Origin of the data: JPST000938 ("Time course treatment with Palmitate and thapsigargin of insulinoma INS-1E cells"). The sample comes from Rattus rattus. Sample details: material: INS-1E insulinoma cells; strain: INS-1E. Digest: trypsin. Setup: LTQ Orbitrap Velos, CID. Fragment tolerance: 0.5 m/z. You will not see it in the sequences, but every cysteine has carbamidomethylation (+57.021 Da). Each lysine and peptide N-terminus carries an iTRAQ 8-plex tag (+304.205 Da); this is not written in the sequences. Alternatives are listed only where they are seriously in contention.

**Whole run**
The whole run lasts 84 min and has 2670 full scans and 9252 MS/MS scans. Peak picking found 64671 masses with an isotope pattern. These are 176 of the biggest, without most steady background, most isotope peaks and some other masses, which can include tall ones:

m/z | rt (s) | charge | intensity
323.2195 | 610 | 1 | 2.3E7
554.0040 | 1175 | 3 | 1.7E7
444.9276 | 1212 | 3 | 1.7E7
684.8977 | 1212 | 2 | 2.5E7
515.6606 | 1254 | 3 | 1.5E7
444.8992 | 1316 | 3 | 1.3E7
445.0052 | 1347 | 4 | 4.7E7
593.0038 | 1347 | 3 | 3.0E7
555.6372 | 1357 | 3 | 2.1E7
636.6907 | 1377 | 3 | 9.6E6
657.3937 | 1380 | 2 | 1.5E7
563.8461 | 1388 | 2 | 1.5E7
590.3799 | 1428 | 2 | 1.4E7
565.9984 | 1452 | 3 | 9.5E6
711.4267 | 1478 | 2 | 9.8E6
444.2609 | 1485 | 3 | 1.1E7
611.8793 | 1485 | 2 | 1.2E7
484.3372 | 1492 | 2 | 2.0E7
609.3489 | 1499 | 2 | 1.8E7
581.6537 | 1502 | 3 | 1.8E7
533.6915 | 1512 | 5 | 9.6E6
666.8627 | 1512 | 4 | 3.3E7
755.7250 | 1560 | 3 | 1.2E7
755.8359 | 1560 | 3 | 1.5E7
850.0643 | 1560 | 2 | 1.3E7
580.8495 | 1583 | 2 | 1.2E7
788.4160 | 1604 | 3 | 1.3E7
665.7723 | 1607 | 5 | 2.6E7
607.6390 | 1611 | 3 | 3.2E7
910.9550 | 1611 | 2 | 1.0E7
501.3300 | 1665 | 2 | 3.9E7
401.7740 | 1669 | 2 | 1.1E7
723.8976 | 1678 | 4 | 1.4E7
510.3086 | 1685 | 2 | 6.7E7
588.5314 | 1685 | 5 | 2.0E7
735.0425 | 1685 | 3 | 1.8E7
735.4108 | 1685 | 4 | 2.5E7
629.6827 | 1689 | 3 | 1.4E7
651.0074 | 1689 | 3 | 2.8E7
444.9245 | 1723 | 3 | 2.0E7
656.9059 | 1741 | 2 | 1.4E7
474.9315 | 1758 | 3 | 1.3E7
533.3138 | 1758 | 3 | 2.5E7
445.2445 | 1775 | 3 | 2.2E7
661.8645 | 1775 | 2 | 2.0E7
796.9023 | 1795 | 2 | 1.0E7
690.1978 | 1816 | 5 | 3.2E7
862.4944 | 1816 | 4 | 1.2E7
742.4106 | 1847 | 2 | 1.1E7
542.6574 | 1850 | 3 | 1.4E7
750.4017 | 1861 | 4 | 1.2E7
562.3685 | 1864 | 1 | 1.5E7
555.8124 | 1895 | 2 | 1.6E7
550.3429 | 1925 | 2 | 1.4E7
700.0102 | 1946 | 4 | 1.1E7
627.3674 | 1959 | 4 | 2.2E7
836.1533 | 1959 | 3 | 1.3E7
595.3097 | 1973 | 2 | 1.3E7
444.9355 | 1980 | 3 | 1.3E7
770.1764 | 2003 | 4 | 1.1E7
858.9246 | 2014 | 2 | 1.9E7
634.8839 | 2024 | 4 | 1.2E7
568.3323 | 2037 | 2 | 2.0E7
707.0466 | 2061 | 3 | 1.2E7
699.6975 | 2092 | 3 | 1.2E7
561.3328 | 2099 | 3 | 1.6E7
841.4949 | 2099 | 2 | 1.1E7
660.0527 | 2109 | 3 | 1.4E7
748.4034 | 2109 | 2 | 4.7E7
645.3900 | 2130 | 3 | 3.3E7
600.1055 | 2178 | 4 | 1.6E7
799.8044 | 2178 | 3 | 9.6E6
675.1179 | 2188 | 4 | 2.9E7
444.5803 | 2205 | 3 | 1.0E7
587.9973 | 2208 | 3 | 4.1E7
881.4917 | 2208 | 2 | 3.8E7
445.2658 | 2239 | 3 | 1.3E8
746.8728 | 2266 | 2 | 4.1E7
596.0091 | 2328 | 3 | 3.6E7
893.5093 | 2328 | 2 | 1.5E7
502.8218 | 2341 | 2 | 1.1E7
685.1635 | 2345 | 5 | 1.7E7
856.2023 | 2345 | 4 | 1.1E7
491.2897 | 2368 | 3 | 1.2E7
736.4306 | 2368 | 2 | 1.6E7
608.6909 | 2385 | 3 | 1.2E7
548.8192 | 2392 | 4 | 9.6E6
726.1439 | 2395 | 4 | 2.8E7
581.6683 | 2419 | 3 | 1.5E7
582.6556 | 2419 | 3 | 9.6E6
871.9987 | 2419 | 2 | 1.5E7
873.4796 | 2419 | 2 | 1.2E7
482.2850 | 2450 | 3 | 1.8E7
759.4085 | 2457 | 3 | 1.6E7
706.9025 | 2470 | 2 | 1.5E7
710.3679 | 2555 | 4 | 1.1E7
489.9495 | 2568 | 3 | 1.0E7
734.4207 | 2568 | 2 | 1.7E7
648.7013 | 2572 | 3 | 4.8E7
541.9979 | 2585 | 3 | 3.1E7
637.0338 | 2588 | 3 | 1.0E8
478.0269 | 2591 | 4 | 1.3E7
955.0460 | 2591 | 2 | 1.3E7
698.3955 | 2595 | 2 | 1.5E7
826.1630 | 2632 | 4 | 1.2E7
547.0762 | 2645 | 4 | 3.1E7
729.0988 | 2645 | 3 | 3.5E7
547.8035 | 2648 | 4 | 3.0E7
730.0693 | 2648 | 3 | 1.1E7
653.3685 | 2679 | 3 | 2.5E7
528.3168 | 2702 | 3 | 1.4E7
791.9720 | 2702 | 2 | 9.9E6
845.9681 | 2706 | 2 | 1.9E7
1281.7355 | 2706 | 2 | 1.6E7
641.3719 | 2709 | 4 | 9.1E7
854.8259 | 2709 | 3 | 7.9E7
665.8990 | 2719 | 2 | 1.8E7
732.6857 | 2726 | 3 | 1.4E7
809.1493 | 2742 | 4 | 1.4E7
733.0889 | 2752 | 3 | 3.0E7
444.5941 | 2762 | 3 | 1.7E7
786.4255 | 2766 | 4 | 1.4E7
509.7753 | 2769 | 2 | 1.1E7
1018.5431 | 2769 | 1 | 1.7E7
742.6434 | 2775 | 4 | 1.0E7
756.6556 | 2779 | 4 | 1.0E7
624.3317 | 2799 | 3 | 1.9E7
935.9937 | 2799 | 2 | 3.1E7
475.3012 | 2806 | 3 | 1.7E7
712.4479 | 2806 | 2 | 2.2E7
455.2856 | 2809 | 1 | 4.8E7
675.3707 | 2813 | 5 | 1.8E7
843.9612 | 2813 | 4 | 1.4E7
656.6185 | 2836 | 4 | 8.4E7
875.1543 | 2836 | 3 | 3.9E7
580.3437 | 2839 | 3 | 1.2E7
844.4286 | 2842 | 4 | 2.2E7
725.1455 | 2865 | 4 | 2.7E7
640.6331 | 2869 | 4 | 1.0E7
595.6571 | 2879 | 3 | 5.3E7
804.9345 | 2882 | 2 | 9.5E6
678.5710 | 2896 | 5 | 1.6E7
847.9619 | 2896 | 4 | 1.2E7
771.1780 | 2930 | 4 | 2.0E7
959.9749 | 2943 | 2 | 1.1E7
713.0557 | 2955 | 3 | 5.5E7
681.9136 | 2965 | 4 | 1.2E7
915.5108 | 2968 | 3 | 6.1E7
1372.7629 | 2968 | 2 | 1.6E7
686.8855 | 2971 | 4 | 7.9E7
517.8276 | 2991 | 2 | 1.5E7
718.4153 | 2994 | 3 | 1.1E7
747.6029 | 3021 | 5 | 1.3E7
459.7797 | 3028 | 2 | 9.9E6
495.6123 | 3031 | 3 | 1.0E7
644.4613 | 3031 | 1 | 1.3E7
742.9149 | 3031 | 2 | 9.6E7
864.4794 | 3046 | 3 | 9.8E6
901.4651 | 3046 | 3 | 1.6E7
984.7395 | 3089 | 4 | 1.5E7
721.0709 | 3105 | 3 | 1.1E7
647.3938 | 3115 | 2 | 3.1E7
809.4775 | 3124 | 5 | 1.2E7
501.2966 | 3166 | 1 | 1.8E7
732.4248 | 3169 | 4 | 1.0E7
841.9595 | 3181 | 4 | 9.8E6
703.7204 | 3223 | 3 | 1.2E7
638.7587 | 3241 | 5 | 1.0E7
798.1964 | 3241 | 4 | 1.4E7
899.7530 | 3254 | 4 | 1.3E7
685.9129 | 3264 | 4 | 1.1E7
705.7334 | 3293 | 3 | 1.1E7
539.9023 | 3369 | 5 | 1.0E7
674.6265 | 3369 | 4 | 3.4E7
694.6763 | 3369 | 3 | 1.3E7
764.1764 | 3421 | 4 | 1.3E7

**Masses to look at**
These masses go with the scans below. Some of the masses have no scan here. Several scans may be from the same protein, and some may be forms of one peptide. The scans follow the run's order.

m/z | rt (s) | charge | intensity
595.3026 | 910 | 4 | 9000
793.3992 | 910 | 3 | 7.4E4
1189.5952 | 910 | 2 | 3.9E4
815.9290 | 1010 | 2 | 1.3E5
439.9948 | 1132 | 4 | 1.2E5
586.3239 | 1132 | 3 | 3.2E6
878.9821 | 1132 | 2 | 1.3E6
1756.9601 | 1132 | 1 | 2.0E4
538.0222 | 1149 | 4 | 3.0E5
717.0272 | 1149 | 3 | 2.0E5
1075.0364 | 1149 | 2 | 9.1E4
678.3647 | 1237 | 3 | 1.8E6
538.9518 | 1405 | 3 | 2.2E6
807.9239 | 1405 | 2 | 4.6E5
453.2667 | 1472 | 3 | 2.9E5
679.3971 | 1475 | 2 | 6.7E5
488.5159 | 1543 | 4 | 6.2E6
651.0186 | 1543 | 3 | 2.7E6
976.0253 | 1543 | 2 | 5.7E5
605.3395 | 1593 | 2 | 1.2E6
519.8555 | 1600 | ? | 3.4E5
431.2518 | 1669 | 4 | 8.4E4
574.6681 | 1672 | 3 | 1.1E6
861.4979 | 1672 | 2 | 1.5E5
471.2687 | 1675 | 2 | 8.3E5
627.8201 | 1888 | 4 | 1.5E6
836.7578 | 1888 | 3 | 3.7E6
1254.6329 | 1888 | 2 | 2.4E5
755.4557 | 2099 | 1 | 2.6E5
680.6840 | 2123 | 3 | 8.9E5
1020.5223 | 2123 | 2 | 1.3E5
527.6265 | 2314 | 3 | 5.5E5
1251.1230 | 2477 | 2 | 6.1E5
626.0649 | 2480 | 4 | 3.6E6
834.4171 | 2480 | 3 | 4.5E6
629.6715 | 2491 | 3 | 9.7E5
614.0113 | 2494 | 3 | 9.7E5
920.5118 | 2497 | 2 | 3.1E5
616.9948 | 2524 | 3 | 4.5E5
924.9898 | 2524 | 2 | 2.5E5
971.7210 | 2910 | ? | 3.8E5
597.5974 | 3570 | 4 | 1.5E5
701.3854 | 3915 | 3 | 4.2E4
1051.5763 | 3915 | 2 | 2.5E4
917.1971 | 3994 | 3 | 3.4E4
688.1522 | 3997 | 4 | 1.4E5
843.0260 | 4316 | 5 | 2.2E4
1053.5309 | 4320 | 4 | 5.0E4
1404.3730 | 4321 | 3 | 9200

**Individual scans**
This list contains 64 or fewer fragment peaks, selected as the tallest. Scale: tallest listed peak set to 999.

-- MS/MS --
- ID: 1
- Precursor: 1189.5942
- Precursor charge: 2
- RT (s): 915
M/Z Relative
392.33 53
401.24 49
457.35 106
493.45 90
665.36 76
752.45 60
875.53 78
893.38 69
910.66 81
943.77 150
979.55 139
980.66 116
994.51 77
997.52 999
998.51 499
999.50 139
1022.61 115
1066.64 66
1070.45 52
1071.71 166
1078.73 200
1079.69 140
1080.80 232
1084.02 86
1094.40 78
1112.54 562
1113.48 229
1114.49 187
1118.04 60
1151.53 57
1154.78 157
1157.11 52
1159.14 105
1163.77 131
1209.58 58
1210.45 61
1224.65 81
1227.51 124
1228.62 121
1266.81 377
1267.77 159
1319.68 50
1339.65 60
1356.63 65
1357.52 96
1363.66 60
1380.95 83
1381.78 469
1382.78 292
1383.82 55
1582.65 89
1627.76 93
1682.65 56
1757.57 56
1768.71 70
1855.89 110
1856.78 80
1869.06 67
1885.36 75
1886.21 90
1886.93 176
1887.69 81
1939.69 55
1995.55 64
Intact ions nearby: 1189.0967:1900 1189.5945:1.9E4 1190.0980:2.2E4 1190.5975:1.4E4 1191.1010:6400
Annotated peaks:
y6	665.36
y7	752.45
y9	910.66
y10	997.52
y11	1112.54
y12	1227.51
y13	1356.63
y15++	943.77
b1	392.33
b2	493.45
b4	1022.61
b6	1266.81
b7	1381.78
y9-NH3	893.38
y10-H2O	979.55
y12-H2O	1209.58
y12-NH3	1210.45
y13-NH3	1339.65
y15-NH3	1869.06
b7-H2O	1363.66
y10 isotope	998.51
y11 isotope	1113.48
y12 isotope	1228.62
b6 isotope	1267.77
b7 isotope	1382.78
Call: STPKEDDSSASTSQSSR
Assignment confidence: 99%
Other contenders: none
Protein: Eukaryotic translation initiation factor 4B (Eif4b, Q5RKG9, Rattus norvegicus)

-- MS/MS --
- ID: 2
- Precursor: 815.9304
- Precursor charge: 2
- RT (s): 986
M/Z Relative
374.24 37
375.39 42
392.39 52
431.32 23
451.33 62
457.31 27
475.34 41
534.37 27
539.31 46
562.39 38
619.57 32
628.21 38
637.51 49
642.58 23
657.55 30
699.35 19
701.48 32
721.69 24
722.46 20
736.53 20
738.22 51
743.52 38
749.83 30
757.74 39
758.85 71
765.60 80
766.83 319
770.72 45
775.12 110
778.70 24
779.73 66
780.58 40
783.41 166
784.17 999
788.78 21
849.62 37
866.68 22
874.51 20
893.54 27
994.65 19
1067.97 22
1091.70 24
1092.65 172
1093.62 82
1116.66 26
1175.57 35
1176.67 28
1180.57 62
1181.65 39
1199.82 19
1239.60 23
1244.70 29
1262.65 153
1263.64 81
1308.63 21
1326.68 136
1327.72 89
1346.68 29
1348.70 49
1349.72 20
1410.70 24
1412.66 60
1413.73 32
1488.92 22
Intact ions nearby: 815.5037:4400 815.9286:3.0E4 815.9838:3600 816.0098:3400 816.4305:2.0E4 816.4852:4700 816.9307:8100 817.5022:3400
Annotated peaks:
y1	451.33
y3	637.51
y5	866.68
y7	1092.65
y8	1239.60
b1	392.39
b2	539.31
b4	765.60
b5	893.54
b6	994.65
b8	1180.57
y2-H2O	562.39
y7 isotope	1093.62
b8 isotope	1181.65
Call: SM[Oxidation]PEQTGEK
Assignment confidence: 90%
Other contenders: none
Protein: Large ribosomal subunit protein eL30 (Rpl30, P62890, Rattus norvegicus)

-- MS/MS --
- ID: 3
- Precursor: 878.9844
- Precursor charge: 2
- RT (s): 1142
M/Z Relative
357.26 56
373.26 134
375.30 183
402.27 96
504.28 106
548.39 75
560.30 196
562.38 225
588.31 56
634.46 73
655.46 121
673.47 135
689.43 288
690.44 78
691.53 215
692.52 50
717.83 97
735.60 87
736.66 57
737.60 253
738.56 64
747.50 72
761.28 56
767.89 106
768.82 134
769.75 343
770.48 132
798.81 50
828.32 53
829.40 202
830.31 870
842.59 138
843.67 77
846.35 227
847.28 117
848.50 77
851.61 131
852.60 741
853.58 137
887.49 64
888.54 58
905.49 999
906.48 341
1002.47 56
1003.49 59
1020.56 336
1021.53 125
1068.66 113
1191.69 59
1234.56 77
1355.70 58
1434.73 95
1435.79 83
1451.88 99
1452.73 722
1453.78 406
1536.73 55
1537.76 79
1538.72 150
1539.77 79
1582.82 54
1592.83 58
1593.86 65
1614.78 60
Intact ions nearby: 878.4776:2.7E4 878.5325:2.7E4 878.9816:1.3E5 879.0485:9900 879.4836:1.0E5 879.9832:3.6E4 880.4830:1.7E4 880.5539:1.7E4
Annotated peaks:
y3	402.27
y5	588.31
y6	689.43
y8	905.49
y9	1020.56
b1	737.60
b2	852.60
b4	1068.66
b7	1355.70
b8++	735.60
b9	1582.82
y8-H2O	887.49
y9-H2O	1002.47
y9-NH3	1003.49
b8-H2O	1451.88
b8-NH3	1452.73
y6 isotope	690.44
b1 isotope	738.56
b2 isotope	853.58
y8 isotope	906.48
y9 isotope	1021.53
b8-NH3 isotope	1453.78
Call: KDSETGENIR
Assignment confidence: 99%
Other contenders: none
Protein: Stress-70 protein, mitochondrial (Hspa9, P48721, Rattus norvegicus)

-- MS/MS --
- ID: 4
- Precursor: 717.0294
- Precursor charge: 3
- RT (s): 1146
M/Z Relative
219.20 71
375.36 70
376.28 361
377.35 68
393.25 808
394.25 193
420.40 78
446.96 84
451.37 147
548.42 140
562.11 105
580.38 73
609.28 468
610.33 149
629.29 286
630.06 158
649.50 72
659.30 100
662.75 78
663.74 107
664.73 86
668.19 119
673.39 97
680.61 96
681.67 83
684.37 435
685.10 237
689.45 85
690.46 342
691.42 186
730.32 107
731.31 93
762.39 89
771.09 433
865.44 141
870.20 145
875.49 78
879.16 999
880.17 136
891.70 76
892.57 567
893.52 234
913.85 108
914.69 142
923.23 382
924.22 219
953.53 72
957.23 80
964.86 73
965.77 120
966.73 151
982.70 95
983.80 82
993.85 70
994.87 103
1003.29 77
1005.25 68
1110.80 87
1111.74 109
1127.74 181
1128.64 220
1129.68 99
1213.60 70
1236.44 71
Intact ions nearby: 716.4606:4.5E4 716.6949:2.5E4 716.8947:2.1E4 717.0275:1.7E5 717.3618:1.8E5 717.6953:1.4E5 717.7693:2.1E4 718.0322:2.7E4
Annotated peaks:
y2	393.25
y4	609.28
y7++	629.29
y9++	730.32
b3	690.46
b5	892.57
b5++	446.96
b8++	771.09
b10++	879.16
b11+++	659.30
y2-H2O	375.36
y2-NH3	376.28
b3-NH3	673.39
b5-NH3	875.49
b10-H2O++	870.20
y2-NH3 isotope	377.35
y2 isotope	394.25
y4 isotope	610.33
b3 isotope	691.42
b5 isotope	893.52
Call: NRDSDKTDTDW[Dioxidation]R
Assignment confidence: 90%
Other contenders: none
Protein: Eukaryotic translation initiation factor 4B (Eif4b, Q5RKG9, Rattus norvegicus)

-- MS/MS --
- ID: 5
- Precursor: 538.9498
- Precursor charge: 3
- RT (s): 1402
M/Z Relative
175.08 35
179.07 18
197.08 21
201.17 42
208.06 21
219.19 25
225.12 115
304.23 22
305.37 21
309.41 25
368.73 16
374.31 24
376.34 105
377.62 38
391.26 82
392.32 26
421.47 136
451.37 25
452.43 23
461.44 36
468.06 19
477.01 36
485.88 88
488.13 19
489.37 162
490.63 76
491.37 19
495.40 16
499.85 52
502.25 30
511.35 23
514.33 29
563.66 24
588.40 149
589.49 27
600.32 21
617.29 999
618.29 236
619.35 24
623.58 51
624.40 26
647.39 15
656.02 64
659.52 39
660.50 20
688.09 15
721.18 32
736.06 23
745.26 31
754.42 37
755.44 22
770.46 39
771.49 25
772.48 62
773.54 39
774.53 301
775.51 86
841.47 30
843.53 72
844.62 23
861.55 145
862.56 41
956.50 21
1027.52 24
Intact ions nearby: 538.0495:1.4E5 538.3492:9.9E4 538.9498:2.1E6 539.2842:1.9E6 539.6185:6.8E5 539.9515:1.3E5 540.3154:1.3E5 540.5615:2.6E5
Annotated peaks:
y1	175.08
y2	304.23
y3	391.26
y5	617.29
y6	754.42
y7	841.47
y7++	421.47
y8	956.50
y9	1027.52
y9++	514.33
b1	376.34
b2	489.37
b3	588.40
b4	659.52
b5	774.53
b6	861.55
b7++	499.85
y4-H2O	502.25
y5-NH3	600.32
b6-H2O	843.53
a2	461.44
y3 isotope	392.32
b3 isotope	589.49
y5 isotope	618.29
b4 isotope	660.50
y6 isotope	755.44
b5 isotope	775.51
b6-H2O isotope	844.62
b6 isotope	862.56
Call: ALVADSHPESER
Assignment confidence: 99%
Other contenders: none
Protein: Spectrin beta chain (Sptbn1, A6JQC5, Rattus norvegicus)

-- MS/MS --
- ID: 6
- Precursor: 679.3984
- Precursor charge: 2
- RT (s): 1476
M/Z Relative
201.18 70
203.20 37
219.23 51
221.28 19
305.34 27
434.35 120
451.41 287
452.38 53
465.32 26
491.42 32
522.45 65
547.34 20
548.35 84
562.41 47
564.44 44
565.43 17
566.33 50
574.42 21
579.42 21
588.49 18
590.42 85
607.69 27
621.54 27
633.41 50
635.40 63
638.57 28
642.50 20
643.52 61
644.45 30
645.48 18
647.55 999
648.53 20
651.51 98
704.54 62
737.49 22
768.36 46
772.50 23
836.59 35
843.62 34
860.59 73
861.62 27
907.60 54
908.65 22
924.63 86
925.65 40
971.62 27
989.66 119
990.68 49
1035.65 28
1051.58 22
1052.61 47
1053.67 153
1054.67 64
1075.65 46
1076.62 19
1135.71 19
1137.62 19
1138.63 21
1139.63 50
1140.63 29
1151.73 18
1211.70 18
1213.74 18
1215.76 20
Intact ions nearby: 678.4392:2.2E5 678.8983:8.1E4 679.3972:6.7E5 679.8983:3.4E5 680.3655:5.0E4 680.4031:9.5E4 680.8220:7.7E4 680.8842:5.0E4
Annotated peaks:
y1	451.41
y2	522.45
y3	621.54
y6	924.63
b1	434.35
b2	491.42
b3	590.42
b4	737.49
b5	836.59
a3	562.41
y1 isotope	452.38
y6 isotope	925.65
Call: EGVM[Oxidation]VAK
Assignment confidence: 99%
Other contenders: none
Protein: Plectin (Plec, P30427, Rattus norvegicus) (or a close relative)

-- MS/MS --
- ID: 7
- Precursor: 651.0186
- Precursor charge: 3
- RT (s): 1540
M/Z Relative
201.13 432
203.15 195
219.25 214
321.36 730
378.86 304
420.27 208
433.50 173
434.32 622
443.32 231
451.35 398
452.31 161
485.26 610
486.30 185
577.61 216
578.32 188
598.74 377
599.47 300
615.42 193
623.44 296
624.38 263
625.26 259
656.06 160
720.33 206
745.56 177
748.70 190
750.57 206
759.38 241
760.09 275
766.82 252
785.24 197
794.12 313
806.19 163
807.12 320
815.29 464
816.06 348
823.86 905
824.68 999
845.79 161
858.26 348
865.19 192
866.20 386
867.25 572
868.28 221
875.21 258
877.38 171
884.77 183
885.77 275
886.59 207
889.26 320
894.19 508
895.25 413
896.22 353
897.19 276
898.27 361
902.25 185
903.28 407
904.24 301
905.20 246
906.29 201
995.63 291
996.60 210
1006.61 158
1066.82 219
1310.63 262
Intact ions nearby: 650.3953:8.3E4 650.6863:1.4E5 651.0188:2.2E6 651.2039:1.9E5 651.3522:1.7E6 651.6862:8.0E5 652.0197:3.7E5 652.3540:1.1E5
Annotated peaks:
y3	485.26
y4++	321.36
y5++	378.86
y6++	443.32
y9++	759.38
b1	434.32
b4	1066.82
b5++	598.74
b6	1310.63
b6++	656.06
b8++	815.29
b9++	889.26
y4-H2O	623.44
y9-H2O++	750.57
y3 isotope	486.30
Call: EKAEEDRYFR
Assignment confidence: 99%
Other contenders: none
Protein: ATPase inhibitor, mitochondrial (Atp5if1, Q03344, Rattus norvegicus)

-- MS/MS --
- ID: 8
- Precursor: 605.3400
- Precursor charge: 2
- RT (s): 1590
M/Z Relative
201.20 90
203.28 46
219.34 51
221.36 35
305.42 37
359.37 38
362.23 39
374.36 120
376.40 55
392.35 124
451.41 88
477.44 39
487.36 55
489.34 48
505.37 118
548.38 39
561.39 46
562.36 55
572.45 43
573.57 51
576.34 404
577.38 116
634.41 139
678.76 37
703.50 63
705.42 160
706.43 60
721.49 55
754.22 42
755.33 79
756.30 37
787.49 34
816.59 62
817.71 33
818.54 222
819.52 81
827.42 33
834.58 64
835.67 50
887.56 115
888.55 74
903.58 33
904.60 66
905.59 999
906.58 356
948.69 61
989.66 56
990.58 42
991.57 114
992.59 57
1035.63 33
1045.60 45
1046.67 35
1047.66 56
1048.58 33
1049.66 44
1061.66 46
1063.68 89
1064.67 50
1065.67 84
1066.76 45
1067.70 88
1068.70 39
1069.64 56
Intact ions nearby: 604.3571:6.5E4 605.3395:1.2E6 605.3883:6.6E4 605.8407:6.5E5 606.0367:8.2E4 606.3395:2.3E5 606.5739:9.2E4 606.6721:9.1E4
Annotated peaks:
y3	376.40
y4	489.34
y5	576.34
y6	705.42
y7	818.54
b1	392.35
b2	505.37
b3	634.41
b4	721.49
b5	834.58
b6	948.69
b7	1035.63
b2-H2O	487.36
b4-H2O	703.50
b5-H2O	816.59
a2	477.44
y5 isotope	577.38
y6 isotope	706.43
b5-H2O isotope	817.71
y7 isotope	819.52
Call: SLESINSR
Assignment confidence: 99%
Other contenders: none
Protein: Large ribosomal subunit protein eL30 (Rpl30, P62890, Rattus norvegicus)

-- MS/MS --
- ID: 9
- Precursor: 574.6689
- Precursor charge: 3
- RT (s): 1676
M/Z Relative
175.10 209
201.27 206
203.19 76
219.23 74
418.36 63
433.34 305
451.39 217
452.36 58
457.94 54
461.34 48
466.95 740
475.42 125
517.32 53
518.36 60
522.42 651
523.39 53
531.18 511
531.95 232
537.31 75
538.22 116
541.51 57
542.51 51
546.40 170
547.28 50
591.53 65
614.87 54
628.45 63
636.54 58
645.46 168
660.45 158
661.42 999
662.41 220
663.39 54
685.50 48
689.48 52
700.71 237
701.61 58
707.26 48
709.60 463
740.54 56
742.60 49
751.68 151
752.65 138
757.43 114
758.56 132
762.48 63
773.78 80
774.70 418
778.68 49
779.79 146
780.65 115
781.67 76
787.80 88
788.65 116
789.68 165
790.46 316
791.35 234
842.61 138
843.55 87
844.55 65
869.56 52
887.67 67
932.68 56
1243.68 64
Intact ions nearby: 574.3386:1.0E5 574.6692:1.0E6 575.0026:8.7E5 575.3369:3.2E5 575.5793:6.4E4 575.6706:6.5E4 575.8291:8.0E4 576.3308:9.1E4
Annotated peaks:
y1	175.10
y4++	418.36
y5	932.68
y5++	466.95
y6++	531.18
y8++	645.46
b1	433.34
b2	546.40
b3	661.42
b4	790.46
b6++	660.45
b8++	774.70
y5-H2O++	457.94
y6-H2O++	522.42
y8-H2O++	636.54
b5-H2O	869.56
a2	518.36
b2 isotope	547.28
b3 isotope	662.41
Call: QLDEPKLDR
Assignment confidence: 99%
Other contenders: none
Protein: Eukaryotic translation initiation factor 4B (Eif4b, Q5RKG9, Rattus norvegicus)

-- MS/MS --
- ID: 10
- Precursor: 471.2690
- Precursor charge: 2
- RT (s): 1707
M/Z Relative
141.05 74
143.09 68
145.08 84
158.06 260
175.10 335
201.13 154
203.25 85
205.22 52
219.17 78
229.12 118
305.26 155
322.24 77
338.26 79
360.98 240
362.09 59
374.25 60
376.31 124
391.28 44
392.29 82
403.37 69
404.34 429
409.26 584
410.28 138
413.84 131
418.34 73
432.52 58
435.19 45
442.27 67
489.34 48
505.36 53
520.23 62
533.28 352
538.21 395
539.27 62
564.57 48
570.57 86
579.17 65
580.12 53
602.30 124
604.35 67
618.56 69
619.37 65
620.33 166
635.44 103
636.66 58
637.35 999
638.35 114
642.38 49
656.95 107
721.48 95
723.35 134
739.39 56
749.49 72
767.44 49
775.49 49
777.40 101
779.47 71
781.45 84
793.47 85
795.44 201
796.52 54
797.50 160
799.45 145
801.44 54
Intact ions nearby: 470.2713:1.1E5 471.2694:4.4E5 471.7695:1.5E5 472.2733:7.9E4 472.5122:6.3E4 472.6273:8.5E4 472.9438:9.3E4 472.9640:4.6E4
Annotated peaks: none
Call: none found

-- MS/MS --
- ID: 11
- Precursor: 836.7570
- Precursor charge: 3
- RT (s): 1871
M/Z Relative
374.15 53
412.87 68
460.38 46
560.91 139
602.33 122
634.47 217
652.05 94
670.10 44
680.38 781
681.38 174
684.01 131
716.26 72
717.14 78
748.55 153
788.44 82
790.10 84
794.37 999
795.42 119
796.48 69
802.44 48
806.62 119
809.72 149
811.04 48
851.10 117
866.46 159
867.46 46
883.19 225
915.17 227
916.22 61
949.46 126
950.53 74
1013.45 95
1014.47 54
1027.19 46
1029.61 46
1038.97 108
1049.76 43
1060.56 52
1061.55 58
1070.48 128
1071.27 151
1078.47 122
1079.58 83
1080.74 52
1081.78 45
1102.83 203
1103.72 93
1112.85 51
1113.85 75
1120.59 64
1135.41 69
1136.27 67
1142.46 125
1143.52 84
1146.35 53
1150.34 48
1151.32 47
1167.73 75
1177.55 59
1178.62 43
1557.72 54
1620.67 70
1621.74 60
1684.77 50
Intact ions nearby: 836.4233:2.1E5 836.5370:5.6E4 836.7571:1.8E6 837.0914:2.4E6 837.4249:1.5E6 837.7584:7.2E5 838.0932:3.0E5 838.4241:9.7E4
Annotated peaks:
y4	460.38
y6	680.38
y7	795.42
y8	866.46
y9	1013.45
y10	1142.46
y15++	794.37
y16	1684.77
b2++	412.87
b5	1049.76
b6	1120.59
b6++	560.91
b7++	634.47
b8++	684.01
b9++	748.55
b12++	915.17
b15++	1060.56
b17++	1167.73
b2-H2O	806.62
y6 isotope	681.38
y7 isotope	796.48
y8 isotope	867.46
y9 isotope	1014.47
y10 isotope	1143.52
Call: SKPGAAM[Oxidation]VEM[Oxidation]ADGYAVDR
Assignment confidence: 99%
Other contenders: none
Protein: Heterogeneous nuclear ribonucleoprotein L (Hnrnpl, F1LQ48, Rattus norvegicus)

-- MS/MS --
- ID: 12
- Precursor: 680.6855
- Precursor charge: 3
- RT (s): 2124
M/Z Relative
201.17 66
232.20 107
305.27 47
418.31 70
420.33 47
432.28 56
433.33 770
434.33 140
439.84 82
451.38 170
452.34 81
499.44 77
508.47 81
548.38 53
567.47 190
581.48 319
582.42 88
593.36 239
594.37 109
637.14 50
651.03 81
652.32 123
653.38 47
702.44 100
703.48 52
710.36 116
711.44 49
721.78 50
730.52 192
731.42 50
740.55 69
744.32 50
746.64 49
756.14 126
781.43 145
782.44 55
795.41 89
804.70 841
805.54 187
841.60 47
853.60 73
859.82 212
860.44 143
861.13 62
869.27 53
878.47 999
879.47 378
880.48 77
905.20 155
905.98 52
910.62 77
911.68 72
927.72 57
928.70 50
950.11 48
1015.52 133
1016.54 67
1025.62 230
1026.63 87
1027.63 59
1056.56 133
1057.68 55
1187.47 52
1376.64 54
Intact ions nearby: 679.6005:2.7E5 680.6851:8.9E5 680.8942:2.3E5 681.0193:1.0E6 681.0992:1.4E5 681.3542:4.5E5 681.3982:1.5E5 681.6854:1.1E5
Annotated peaks:
y2	232.20
y4	418.31
y5	581.48
y6	710.36
y7	781.43
y8	878.47
y8++	439.84
y9	1015.52
y9++	508.47
y11	1187.47
y12++	651.03
y14++	756.14
y15++	804.70
b1	433.33
b4	740.55
b5	853.60
b6	910.62
b7	1025.62
b11++	730.52
b14++	905.20
y8-H2O	860.44
y9-H2O++	499.44
y15-H2O++	795.41
b1 isotope	434.33
y5 isotope	582.42
y6 isotope	711.44
y7 isotope	782.44
y8 isotope	879.47
y9 isotope	1016.54
b7 isotope	1026.63
Call: QPPLLGDHPAEYGEGR
Assignment confidence: 99%
Other contenders: none
Protein: Heterogeneous nuclear ribonucleoprotein L (Hnrnpl, F1LQ48, Rattus norvegicus)

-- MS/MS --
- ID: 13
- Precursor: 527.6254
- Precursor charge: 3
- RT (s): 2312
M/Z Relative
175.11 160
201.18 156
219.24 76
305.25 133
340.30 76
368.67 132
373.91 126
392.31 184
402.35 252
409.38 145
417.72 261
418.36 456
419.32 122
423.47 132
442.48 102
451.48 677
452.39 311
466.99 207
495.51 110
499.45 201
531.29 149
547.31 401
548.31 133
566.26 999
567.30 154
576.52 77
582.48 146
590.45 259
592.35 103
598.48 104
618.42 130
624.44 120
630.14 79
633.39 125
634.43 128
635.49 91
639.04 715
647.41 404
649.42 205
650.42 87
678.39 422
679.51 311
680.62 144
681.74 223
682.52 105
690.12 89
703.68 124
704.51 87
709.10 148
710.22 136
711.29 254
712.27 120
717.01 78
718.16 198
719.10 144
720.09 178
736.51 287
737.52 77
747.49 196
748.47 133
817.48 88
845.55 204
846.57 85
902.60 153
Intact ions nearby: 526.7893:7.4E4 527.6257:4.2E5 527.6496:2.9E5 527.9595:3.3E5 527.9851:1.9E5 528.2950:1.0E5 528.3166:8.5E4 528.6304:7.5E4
Annotated peaks:
y1	175.11
y3	402.35
y4	531.29
y5	678.39
y6++	417.72
y9++	582.48
b1	418.36
b2	547.31
b3	618.42
b4	747.49
b8++	647.41
y6-NH3	817.48
a3 or b7++	590.45
b1 isotope	419.32
b2 isotope	548.31
Call: LEAERFENLR
Assignment confidence: 99%
Other contenders: none
Protein: Serine--tRNA ligase, cytoplasmic (Sars1, Q6P799, Rattus norvegicus)

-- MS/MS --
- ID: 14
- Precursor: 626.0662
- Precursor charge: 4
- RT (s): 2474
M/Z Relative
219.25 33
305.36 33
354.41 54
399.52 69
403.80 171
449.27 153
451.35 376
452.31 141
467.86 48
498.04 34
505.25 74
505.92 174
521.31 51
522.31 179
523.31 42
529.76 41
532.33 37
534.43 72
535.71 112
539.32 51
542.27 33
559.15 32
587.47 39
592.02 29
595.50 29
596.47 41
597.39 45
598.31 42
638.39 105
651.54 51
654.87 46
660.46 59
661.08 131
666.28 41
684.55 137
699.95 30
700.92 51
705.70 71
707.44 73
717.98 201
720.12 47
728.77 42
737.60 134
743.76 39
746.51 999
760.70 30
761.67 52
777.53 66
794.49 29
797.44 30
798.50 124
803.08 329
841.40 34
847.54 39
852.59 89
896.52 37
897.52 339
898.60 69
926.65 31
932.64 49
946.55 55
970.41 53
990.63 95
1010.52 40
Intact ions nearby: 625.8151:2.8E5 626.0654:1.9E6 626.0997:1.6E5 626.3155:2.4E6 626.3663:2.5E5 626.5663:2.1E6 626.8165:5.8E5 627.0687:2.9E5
Annotated peaks:
y1	451.35
y2	522.31
y8++	660.46
y9++	717.98
y10++	746.51
y11++	803.08
y11+++	535.71
y12++	852.59
y13++	932.64
b2	539.32
b3	638.39
b4	798.50
b5	897.52
b5++	449.27
b6	1010.52
b6++	505.92
b14++	990.63
y10-H2O++	737.60
b2-H2O	521.31
y2 isotope	523.31
b5 isotope	898.60
Call: FSVCVLGDQQHCDEAK
Assignment confidence: 99%
Other contenders: none
Protein: Large ribosomal subunit protein uL1 (Rpl10a, P62907, Rattus norvegicus)

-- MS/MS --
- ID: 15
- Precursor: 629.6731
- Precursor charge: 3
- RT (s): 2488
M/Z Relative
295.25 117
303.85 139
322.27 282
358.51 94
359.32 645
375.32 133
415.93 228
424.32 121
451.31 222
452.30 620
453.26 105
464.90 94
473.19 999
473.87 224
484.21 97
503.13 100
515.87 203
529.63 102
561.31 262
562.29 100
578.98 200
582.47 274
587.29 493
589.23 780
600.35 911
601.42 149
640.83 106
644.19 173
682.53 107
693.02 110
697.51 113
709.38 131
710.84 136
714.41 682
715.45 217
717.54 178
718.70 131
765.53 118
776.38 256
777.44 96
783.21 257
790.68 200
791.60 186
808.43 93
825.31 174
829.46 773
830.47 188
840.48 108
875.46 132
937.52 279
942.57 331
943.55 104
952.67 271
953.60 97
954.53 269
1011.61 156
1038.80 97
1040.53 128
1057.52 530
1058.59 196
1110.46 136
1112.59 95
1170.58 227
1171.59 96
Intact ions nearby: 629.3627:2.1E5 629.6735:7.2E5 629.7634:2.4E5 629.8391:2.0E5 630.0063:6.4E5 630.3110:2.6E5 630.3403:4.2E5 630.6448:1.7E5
Annotated peaks:
y3	375.32
y5	600.35
y6	714.41
y7	829.46
y8	942.57
y9	1057.52
y10	1170.58
b1	452.30
b2	589.23
b2++	295.25
b3	717.54
b3++	359.32
b4++	415.93
b5++	473.19
b7++	587.29
b9++	693.02
a1	424.32
a2	561.31
y9++ or b6++	529.63
y9-NH3 or b6-H2O	1040.53
b1 isotope	453.26
y5 isotope	601.42
y6 isotope	715.45
y8 isotope	943.55
y10 isotope	1171.59
Call: FHQLDIDNPQSIR
Assignment confidence: 99%
Other contenders: none
Protein: Carbonyl reductase [NADPH] 3 (Cbr3, B2GV72, Rattus norvegicus) (or a close relative)

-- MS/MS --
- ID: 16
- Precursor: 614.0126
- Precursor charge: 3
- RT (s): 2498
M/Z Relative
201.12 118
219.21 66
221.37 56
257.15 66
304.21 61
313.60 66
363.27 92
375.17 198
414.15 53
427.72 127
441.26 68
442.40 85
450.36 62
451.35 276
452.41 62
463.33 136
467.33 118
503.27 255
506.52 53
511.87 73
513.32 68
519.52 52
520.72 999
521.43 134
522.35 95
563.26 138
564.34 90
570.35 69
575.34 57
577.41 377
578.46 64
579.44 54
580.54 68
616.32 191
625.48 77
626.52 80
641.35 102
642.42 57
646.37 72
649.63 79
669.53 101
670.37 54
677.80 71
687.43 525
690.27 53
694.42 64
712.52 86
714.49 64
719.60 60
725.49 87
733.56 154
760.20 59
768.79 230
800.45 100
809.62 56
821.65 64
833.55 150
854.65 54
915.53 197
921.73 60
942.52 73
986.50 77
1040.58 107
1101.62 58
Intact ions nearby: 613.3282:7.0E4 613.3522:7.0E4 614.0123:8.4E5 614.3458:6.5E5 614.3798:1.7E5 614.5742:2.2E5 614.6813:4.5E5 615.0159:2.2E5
Annotated peaks:
y2	304.21
y3	375.17
y4	503.27
y5	616.32
y6	687.43
y7	800.45
y8	915.53
y9	986.50
b1	442.40
b2	513.32
b2++	257.15
b3	626.52
b4	725.49
b4++	363.27
b5	854.65
b5++	427.72
b6++	463.33
b7	1040.58
b7++	520.72
b8++	577.41
b10++	669.53
b11++	733.56
b12++	768.79
b13++	833.55
Call: HALVEADIAIQAER
Assignment confidence: 99%
Other contenders: none
Protein: Spectrin beta chain (Sptbn1, A6JQC5, Rattus norvegicus)

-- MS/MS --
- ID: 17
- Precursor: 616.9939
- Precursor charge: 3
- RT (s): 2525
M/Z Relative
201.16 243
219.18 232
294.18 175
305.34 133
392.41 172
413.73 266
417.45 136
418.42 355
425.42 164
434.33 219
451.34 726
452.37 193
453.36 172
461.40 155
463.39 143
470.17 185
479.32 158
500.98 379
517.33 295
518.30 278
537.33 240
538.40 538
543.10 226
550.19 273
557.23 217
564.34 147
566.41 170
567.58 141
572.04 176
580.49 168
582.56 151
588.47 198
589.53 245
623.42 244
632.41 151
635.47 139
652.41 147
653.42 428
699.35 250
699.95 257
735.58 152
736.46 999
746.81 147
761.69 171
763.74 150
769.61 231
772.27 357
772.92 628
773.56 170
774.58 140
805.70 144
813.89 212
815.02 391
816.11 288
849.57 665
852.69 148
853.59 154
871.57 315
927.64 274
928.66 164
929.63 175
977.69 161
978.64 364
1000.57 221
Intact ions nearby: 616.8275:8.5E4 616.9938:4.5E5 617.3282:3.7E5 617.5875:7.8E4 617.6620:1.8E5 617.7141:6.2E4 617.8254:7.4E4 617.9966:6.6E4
Annotated peaks:
y1	451.34
y2	538.40
y3	653.42
y4	871.57
y5	1000.57
y5++	500.98
b2	479.32
b3	566.41
b4	623.42
b5	736.46
b6	849.57
b6++	425.42
b7	978.64
b10++	699.95
y1-NH3	434.33
y3-H2O	635.47
y1 isotope	452.37
Call: SSSGLLEW[Dioxidation]DSK
Assignment confidence: 90%
Other contenders: none
Protein: Heterogeneous nuclear ribonucleoprotein L (Hnrnpl, F1LQ48, Rattus norvegicus)

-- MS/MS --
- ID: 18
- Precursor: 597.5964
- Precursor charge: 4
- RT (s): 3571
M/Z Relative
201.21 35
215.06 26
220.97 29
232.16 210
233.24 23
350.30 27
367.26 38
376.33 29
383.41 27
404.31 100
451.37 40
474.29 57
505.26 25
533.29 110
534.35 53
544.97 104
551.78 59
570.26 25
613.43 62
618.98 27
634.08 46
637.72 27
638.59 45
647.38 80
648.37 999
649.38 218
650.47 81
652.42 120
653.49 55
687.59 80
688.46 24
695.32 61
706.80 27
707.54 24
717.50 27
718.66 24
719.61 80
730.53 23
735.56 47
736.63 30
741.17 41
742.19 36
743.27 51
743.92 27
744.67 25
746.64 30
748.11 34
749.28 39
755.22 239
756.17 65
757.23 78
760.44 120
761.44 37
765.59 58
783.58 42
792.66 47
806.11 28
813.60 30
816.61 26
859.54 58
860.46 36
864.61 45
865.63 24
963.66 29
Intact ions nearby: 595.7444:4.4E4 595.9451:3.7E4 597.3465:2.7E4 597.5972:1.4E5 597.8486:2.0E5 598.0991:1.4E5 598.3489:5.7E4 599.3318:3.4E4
Annotated peaks:
y2	232.16
y4	474.29
y9++	544.97
y13++	765.59
b1	404.31
b2	533.29
b3	648.37
b12++	806.11
b16+++	719.61
y6-NH3	760.44
y7-NH3	859.54
a1	376.33
b2 isotope	534.35
b3 isotope	649.38
y6-NH3 isotope	761.44
y7-NH3 isotope	860.46
Call: VEDPIRVGEIVVFRIEGR
Assignment confidence: 99%
Other contenders: none
Protein: Signal peptidase complex catalytic subunit SEC11A (Sec11a, P42667, Rattus norvegicus)

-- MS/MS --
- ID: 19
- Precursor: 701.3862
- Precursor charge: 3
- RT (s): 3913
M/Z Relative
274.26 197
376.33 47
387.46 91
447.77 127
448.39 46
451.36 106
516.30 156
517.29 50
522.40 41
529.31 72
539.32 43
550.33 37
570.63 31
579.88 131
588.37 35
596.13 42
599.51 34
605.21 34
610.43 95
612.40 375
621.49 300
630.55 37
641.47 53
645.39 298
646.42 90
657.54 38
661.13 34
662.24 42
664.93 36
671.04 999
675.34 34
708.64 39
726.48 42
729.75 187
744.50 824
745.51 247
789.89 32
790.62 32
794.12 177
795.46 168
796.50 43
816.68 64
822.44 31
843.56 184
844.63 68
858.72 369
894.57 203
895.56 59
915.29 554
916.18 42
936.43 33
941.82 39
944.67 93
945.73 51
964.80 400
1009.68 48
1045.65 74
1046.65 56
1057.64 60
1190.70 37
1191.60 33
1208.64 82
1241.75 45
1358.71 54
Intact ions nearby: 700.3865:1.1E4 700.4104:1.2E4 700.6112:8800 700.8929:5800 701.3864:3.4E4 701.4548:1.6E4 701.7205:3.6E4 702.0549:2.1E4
Annotated peaks:
y2	274.26
y3	387.46
y4	516.30
y5	645.39
y6	744.50
y7	843.56
y8	944.67
y9	1045.65
y10	1208.64
b1	376.33
b2	539.32
b3	610.43
b5	795.46
b6	894.57
b6++	447.77
b7	1057.64
b8++	579.88
b9++	630.55
b10	1358.71
b11++	729.75
b12++	794.12
b13++	858.72
b14++	915.29
b15++	964.80
y6-H2O	726.48
y10-H2O	1190.70
b9-H2O	1241.75
b9-H2O++	621.49
b10-H2O++	671.04
y4 isotope	517.29
y5 isotope	646.42
y6 isotope	745.51
b5 isotope	796.50
y7 isotope	844.63
b6 isotope	895.56
y8 isotope	945.73
y9 isotope	1046.65
y10-H2O isotope	1191.60
Call: AYAANVYTTVVEELVR
Assignment confidence: 99%
Other contenders: none
Protein: Ab2-450 (Man2b2, Q7TP34, Rattus norvegicus)

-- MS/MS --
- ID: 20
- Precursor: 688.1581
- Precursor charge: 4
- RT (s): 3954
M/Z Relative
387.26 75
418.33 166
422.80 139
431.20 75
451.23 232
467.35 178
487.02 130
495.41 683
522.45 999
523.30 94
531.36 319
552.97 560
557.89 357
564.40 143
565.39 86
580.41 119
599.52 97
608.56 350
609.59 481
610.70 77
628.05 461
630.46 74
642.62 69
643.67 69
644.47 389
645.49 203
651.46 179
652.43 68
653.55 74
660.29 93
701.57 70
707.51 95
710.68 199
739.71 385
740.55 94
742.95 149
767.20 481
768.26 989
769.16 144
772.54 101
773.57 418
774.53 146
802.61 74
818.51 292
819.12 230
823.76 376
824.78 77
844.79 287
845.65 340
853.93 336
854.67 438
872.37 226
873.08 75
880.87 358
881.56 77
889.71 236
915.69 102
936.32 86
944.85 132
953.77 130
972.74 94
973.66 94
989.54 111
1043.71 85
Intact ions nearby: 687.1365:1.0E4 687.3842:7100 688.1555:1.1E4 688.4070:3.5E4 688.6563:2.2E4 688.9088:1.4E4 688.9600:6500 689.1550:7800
Annotated peaks:
y6	989.54
y6++	495.41
y7++	552.97
y8++	609.59
y10++	739.71
y11++	768.26
y12++	818.51
y13++	853.93
y14++	889.71
y15++	953.77
b1	418.33
b2	531.36
b3	644.47
b4	773.57
b7	1043.71
b11++	710.68
b12++	767.20
b13++	823.76
b10-H2O++	628.05
b11-H2O++	701.57
b3 isotope	645.49
b4 isotope	774.53
Call: LLLEAQAATGFLLDPVKGER
Assignment confidence: 99%
Other contenders: none
Protein: Plectin (Plec, P30427, Rattus norvegicus)

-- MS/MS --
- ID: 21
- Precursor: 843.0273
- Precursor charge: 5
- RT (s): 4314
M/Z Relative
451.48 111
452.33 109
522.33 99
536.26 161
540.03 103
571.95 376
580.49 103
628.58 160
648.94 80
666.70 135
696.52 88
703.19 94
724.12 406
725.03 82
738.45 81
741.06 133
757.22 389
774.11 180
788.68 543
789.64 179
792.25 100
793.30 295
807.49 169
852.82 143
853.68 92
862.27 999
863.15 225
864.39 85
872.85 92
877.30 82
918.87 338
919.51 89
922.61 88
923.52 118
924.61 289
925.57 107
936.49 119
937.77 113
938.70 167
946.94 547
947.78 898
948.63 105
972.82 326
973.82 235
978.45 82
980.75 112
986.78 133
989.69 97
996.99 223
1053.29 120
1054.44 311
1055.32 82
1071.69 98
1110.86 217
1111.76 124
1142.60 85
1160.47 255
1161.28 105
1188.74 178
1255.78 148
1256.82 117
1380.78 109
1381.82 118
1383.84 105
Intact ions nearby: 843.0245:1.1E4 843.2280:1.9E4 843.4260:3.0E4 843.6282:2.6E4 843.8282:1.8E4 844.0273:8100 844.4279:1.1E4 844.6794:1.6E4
Annotated peaks:
y1	451.48
y2	522.33
y10++	724.12
y11++	788.68
y12++	862.27
y13++	918.87
y14++	946.94
y16++	1053.29
b2	580.49
b6	924.61
b7	1071.69
b8	1142.60
b8++	571.95
b9	1255.78
b17++	1110.86
b19++	1188.74
b5-H2O	807.49
y17+++ or b11++	757.22
b16++ or b7-NH3	1054.44
b6 isotope	925.57
b9 isotope	1256.82
Call: FQSSAVM[Oxidation]ALQEACEAYLVGLFEDTNLCAIHAK
Assignment confidence: 99%
Other contenders: none
Protein: Histone H3.1 (Q6LED0, Rattus norvegicus)

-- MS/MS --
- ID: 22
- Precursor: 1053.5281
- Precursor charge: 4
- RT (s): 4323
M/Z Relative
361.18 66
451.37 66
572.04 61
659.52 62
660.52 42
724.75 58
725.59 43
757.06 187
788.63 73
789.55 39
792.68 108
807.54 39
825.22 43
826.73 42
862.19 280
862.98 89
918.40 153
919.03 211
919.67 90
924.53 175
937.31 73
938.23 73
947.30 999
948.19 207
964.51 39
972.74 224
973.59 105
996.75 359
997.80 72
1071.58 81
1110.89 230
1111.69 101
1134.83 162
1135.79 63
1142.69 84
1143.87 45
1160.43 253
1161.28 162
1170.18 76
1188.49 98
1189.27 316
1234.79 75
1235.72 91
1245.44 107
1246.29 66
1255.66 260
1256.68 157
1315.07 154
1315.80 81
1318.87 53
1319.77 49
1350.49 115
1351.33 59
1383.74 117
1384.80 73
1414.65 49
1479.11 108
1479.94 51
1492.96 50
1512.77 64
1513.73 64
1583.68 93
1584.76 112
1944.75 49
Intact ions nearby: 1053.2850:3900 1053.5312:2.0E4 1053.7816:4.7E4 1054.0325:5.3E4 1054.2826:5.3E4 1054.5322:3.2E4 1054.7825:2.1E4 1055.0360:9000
Same neutral mass as scan 21, at another charge and at about the same time. Recurring here: scan 21's b9, b17++, b19++, y1, y11++, y12++, y13++ and y14++.
Annotated peaks:
y1	451.37
y3	659.52
y11++	788.63
y12++	862.19
y13++	918.40
y14++	947.30
y15++	996.75
y17++	1134.83
y18++	1170.18
y19++	1234.79
y20++	1315.07
y21++	1350.49
y22++	1414.65
y23++	1479.11
b6	924.53
b7	1071.58
b8	1142.69
b9	1255.66
b10	1383.74
b11	1512.77
b12	1583.68
b12++	792.68
b15++	972.74
b17++	1110.89
b18++	1160.43
b19++	1188.49
b20++	1245.44
b21++	1318.87
b5-H2O	807.54
y17+++ or b11++	757.06
b8 isotope	1143.87
b9 isotope	1256.68
b10 isotope	1384.80
b11 isotope	1513.73
b12 isotope	1584.76
Call: FQSSAVM[Oxidation]ALQEACEAYLVGLFEDTNLCAIHAK
Assignment confidence: 99%
Other contenders: none
Protein: Histone H3.1 (Q6LED0, Rattus norvegicus)

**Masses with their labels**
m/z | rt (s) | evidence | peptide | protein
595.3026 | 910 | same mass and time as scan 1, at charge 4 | STPKEDDSSASTSQSSR | Eif4b
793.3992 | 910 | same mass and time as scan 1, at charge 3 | STPKEDDSSASTSQSSR | Eif4b
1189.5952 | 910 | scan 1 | STPKEDDSSASTSQSSR | Eif4b
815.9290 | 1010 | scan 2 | SM[Oxidation]PEQTGEK | Rpl30
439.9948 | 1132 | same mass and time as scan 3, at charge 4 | KDSETGENIR | Hspa9
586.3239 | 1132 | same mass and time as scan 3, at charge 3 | KDSETGENIR | Hspa9
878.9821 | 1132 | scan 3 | KDSETGENIR | Hspa9
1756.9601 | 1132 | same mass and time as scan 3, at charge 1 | KDSETGENIR | Hspa9
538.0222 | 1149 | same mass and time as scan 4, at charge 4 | NRDSDKTDTDW[Dioxidation]R | Eif4b
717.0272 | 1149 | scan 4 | NRDSDKTDTDW[Dioxidation]R | Eif4b
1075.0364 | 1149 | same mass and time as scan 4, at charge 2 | NRDSDKTDTDW[Dioxidation]R | Eif4b
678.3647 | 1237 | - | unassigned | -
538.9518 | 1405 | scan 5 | ALVADSHPESER | Sptbn1
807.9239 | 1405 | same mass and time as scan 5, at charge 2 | ALVADSHPESER | Sptbn1
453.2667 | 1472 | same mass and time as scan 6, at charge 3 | EGVM[Oxidation]VAK | Plec (or a close relative)
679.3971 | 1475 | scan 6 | EGVM[Oxidation]VAK | Plec (or a close relative)
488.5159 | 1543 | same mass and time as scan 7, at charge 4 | EKAEEDRYFR | Atp5if1
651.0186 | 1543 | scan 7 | EKAEEDRYFR | Atp5if1
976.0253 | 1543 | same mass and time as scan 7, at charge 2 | EKAEEDRYFR | Atp5if1
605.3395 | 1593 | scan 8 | SLESINSR | Rpl30
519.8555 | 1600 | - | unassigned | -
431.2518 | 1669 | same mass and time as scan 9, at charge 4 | QLDEPKLDR | Eif4b
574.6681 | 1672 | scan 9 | QLDEPKLDR | Eif4b
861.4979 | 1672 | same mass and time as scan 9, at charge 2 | QLDEPKLDR | Eif4b
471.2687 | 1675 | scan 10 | unassigned | -
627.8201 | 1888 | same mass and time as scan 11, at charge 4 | SKPGAAM[Oxidation]VEM[Oxidation]ADGYAVDR | Hnrnpl
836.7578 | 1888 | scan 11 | SKPGAAM[Oxidation]VEM[Oxidation]ADGYAVDR | Hnrnpl
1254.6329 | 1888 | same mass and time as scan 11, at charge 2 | SKPGAAM[Oxidation]VEM[Oxidation]ADGYAVDR | Hnrnpl
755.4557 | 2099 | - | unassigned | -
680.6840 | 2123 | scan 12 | QPPLLGDHPAEYGEGR | Hnrnpl
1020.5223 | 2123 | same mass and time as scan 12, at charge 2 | QPPLLGDHPAEYGEGR | Hnrnpl
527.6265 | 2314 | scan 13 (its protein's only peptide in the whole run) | LEAERFENLR | Sars1 (rests on one peptide)
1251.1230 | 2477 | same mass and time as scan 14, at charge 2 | FSVCVLGDQQHCDEAK | Rpl10a
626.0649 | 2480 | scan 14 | FSVCVLGDQQHCDEAK | Rpl10a
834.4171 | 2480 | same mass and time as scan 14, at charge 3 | FSVCVLGDQQHCDEAK | Rpl10a
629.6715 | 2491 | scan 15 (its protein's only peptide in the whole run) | FHQLDIDNPQSIR | Cbr3 (or a close relative) (rests on one peptide)
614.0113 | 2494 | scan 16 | HALVEADIAIQAER | Sptbn1
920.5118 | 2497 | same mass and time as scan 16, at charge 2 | HALVEADIAIQAER | Sptbn1
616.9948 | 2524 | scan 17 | SSSGLLEW[Dioxidation]DSK | Hnrnpl
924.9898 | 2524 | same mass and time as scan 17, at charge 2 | SSSGLLEW[Dioxidation]DSK | Hnrnpl
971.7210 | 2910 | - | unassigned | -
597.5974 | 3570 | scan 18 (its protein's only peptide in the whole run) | VEDPIRVGEIVVFRIEGR | Sec11a (rests on one peptide)
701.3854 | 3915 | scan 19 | AYAANVYTTVVEELVR | Man2b2
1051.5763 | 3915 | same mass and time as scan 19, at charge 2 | AYAANVYTTVVEELVR | Man2b2
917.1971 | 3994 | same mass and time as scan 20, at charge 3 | LLLEAQAATGFLLDPVKGER | Plec
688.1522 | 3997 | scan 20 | LLLEAQAATGFLLDPVKGER | Plec
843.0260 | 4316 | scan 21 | FQSSAVM[Oxidation]ALQEACEAYLVGLFEDTNLCAIHAK | Histone H3.1 (Q6LED0)
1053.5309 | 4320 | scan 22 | FQSSAVM[Oxidation]ALQEACEAYLVGLFEDTNLCAIHAK | Histone H3.1 (Q6LED0)
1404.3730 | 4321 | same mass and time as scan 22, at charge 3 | FQSSAVM[Oxidation]ALQEACEAYLVGLFEDTNLCAIHAK | Histone H3.1 (Q6LED0)

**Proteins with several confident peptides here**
- Scans 1, 4 and 9: 3 peptides of Eukaryotic translation initiation factor 4B (Eif4b, Q5RKG9, Rattus norvegicus). These scans cover residues 189-200, 340-356 and 390-398 of its 611 residues.
- Scans 2 and 8: 2 peptides of Large ribosomal subunit protein eL30 (Rpl30, P62890, Rattus norvegicus). These scans cover residues 10-17 and 107-115 of its 115 residues.
- Scans 5 and 16: 2 peptides of Spectrin beta chain (Sptbn1, A6JQC5, Rattus norvegicus). These scans cover residues 570-583 and 1657-1668 of its 2363 residues.
- Scans 6 and 20: 2 peptides of Plectin (Plec, P30427, Rattus norvegicus). These scans cover residues 22-28 and 3862-3881 of its 4687 residues. 1 of the peptides could also come from a close relative.
- Scans 11, 12 and 17: 3 peptides of Heterogeneous nuclear ribonucleoprotein L (Hnrnpl, F1LQ48, Rattus norvegicus). These scans cover residues 303-318, 451-468 and 576-586 of its 623 residues.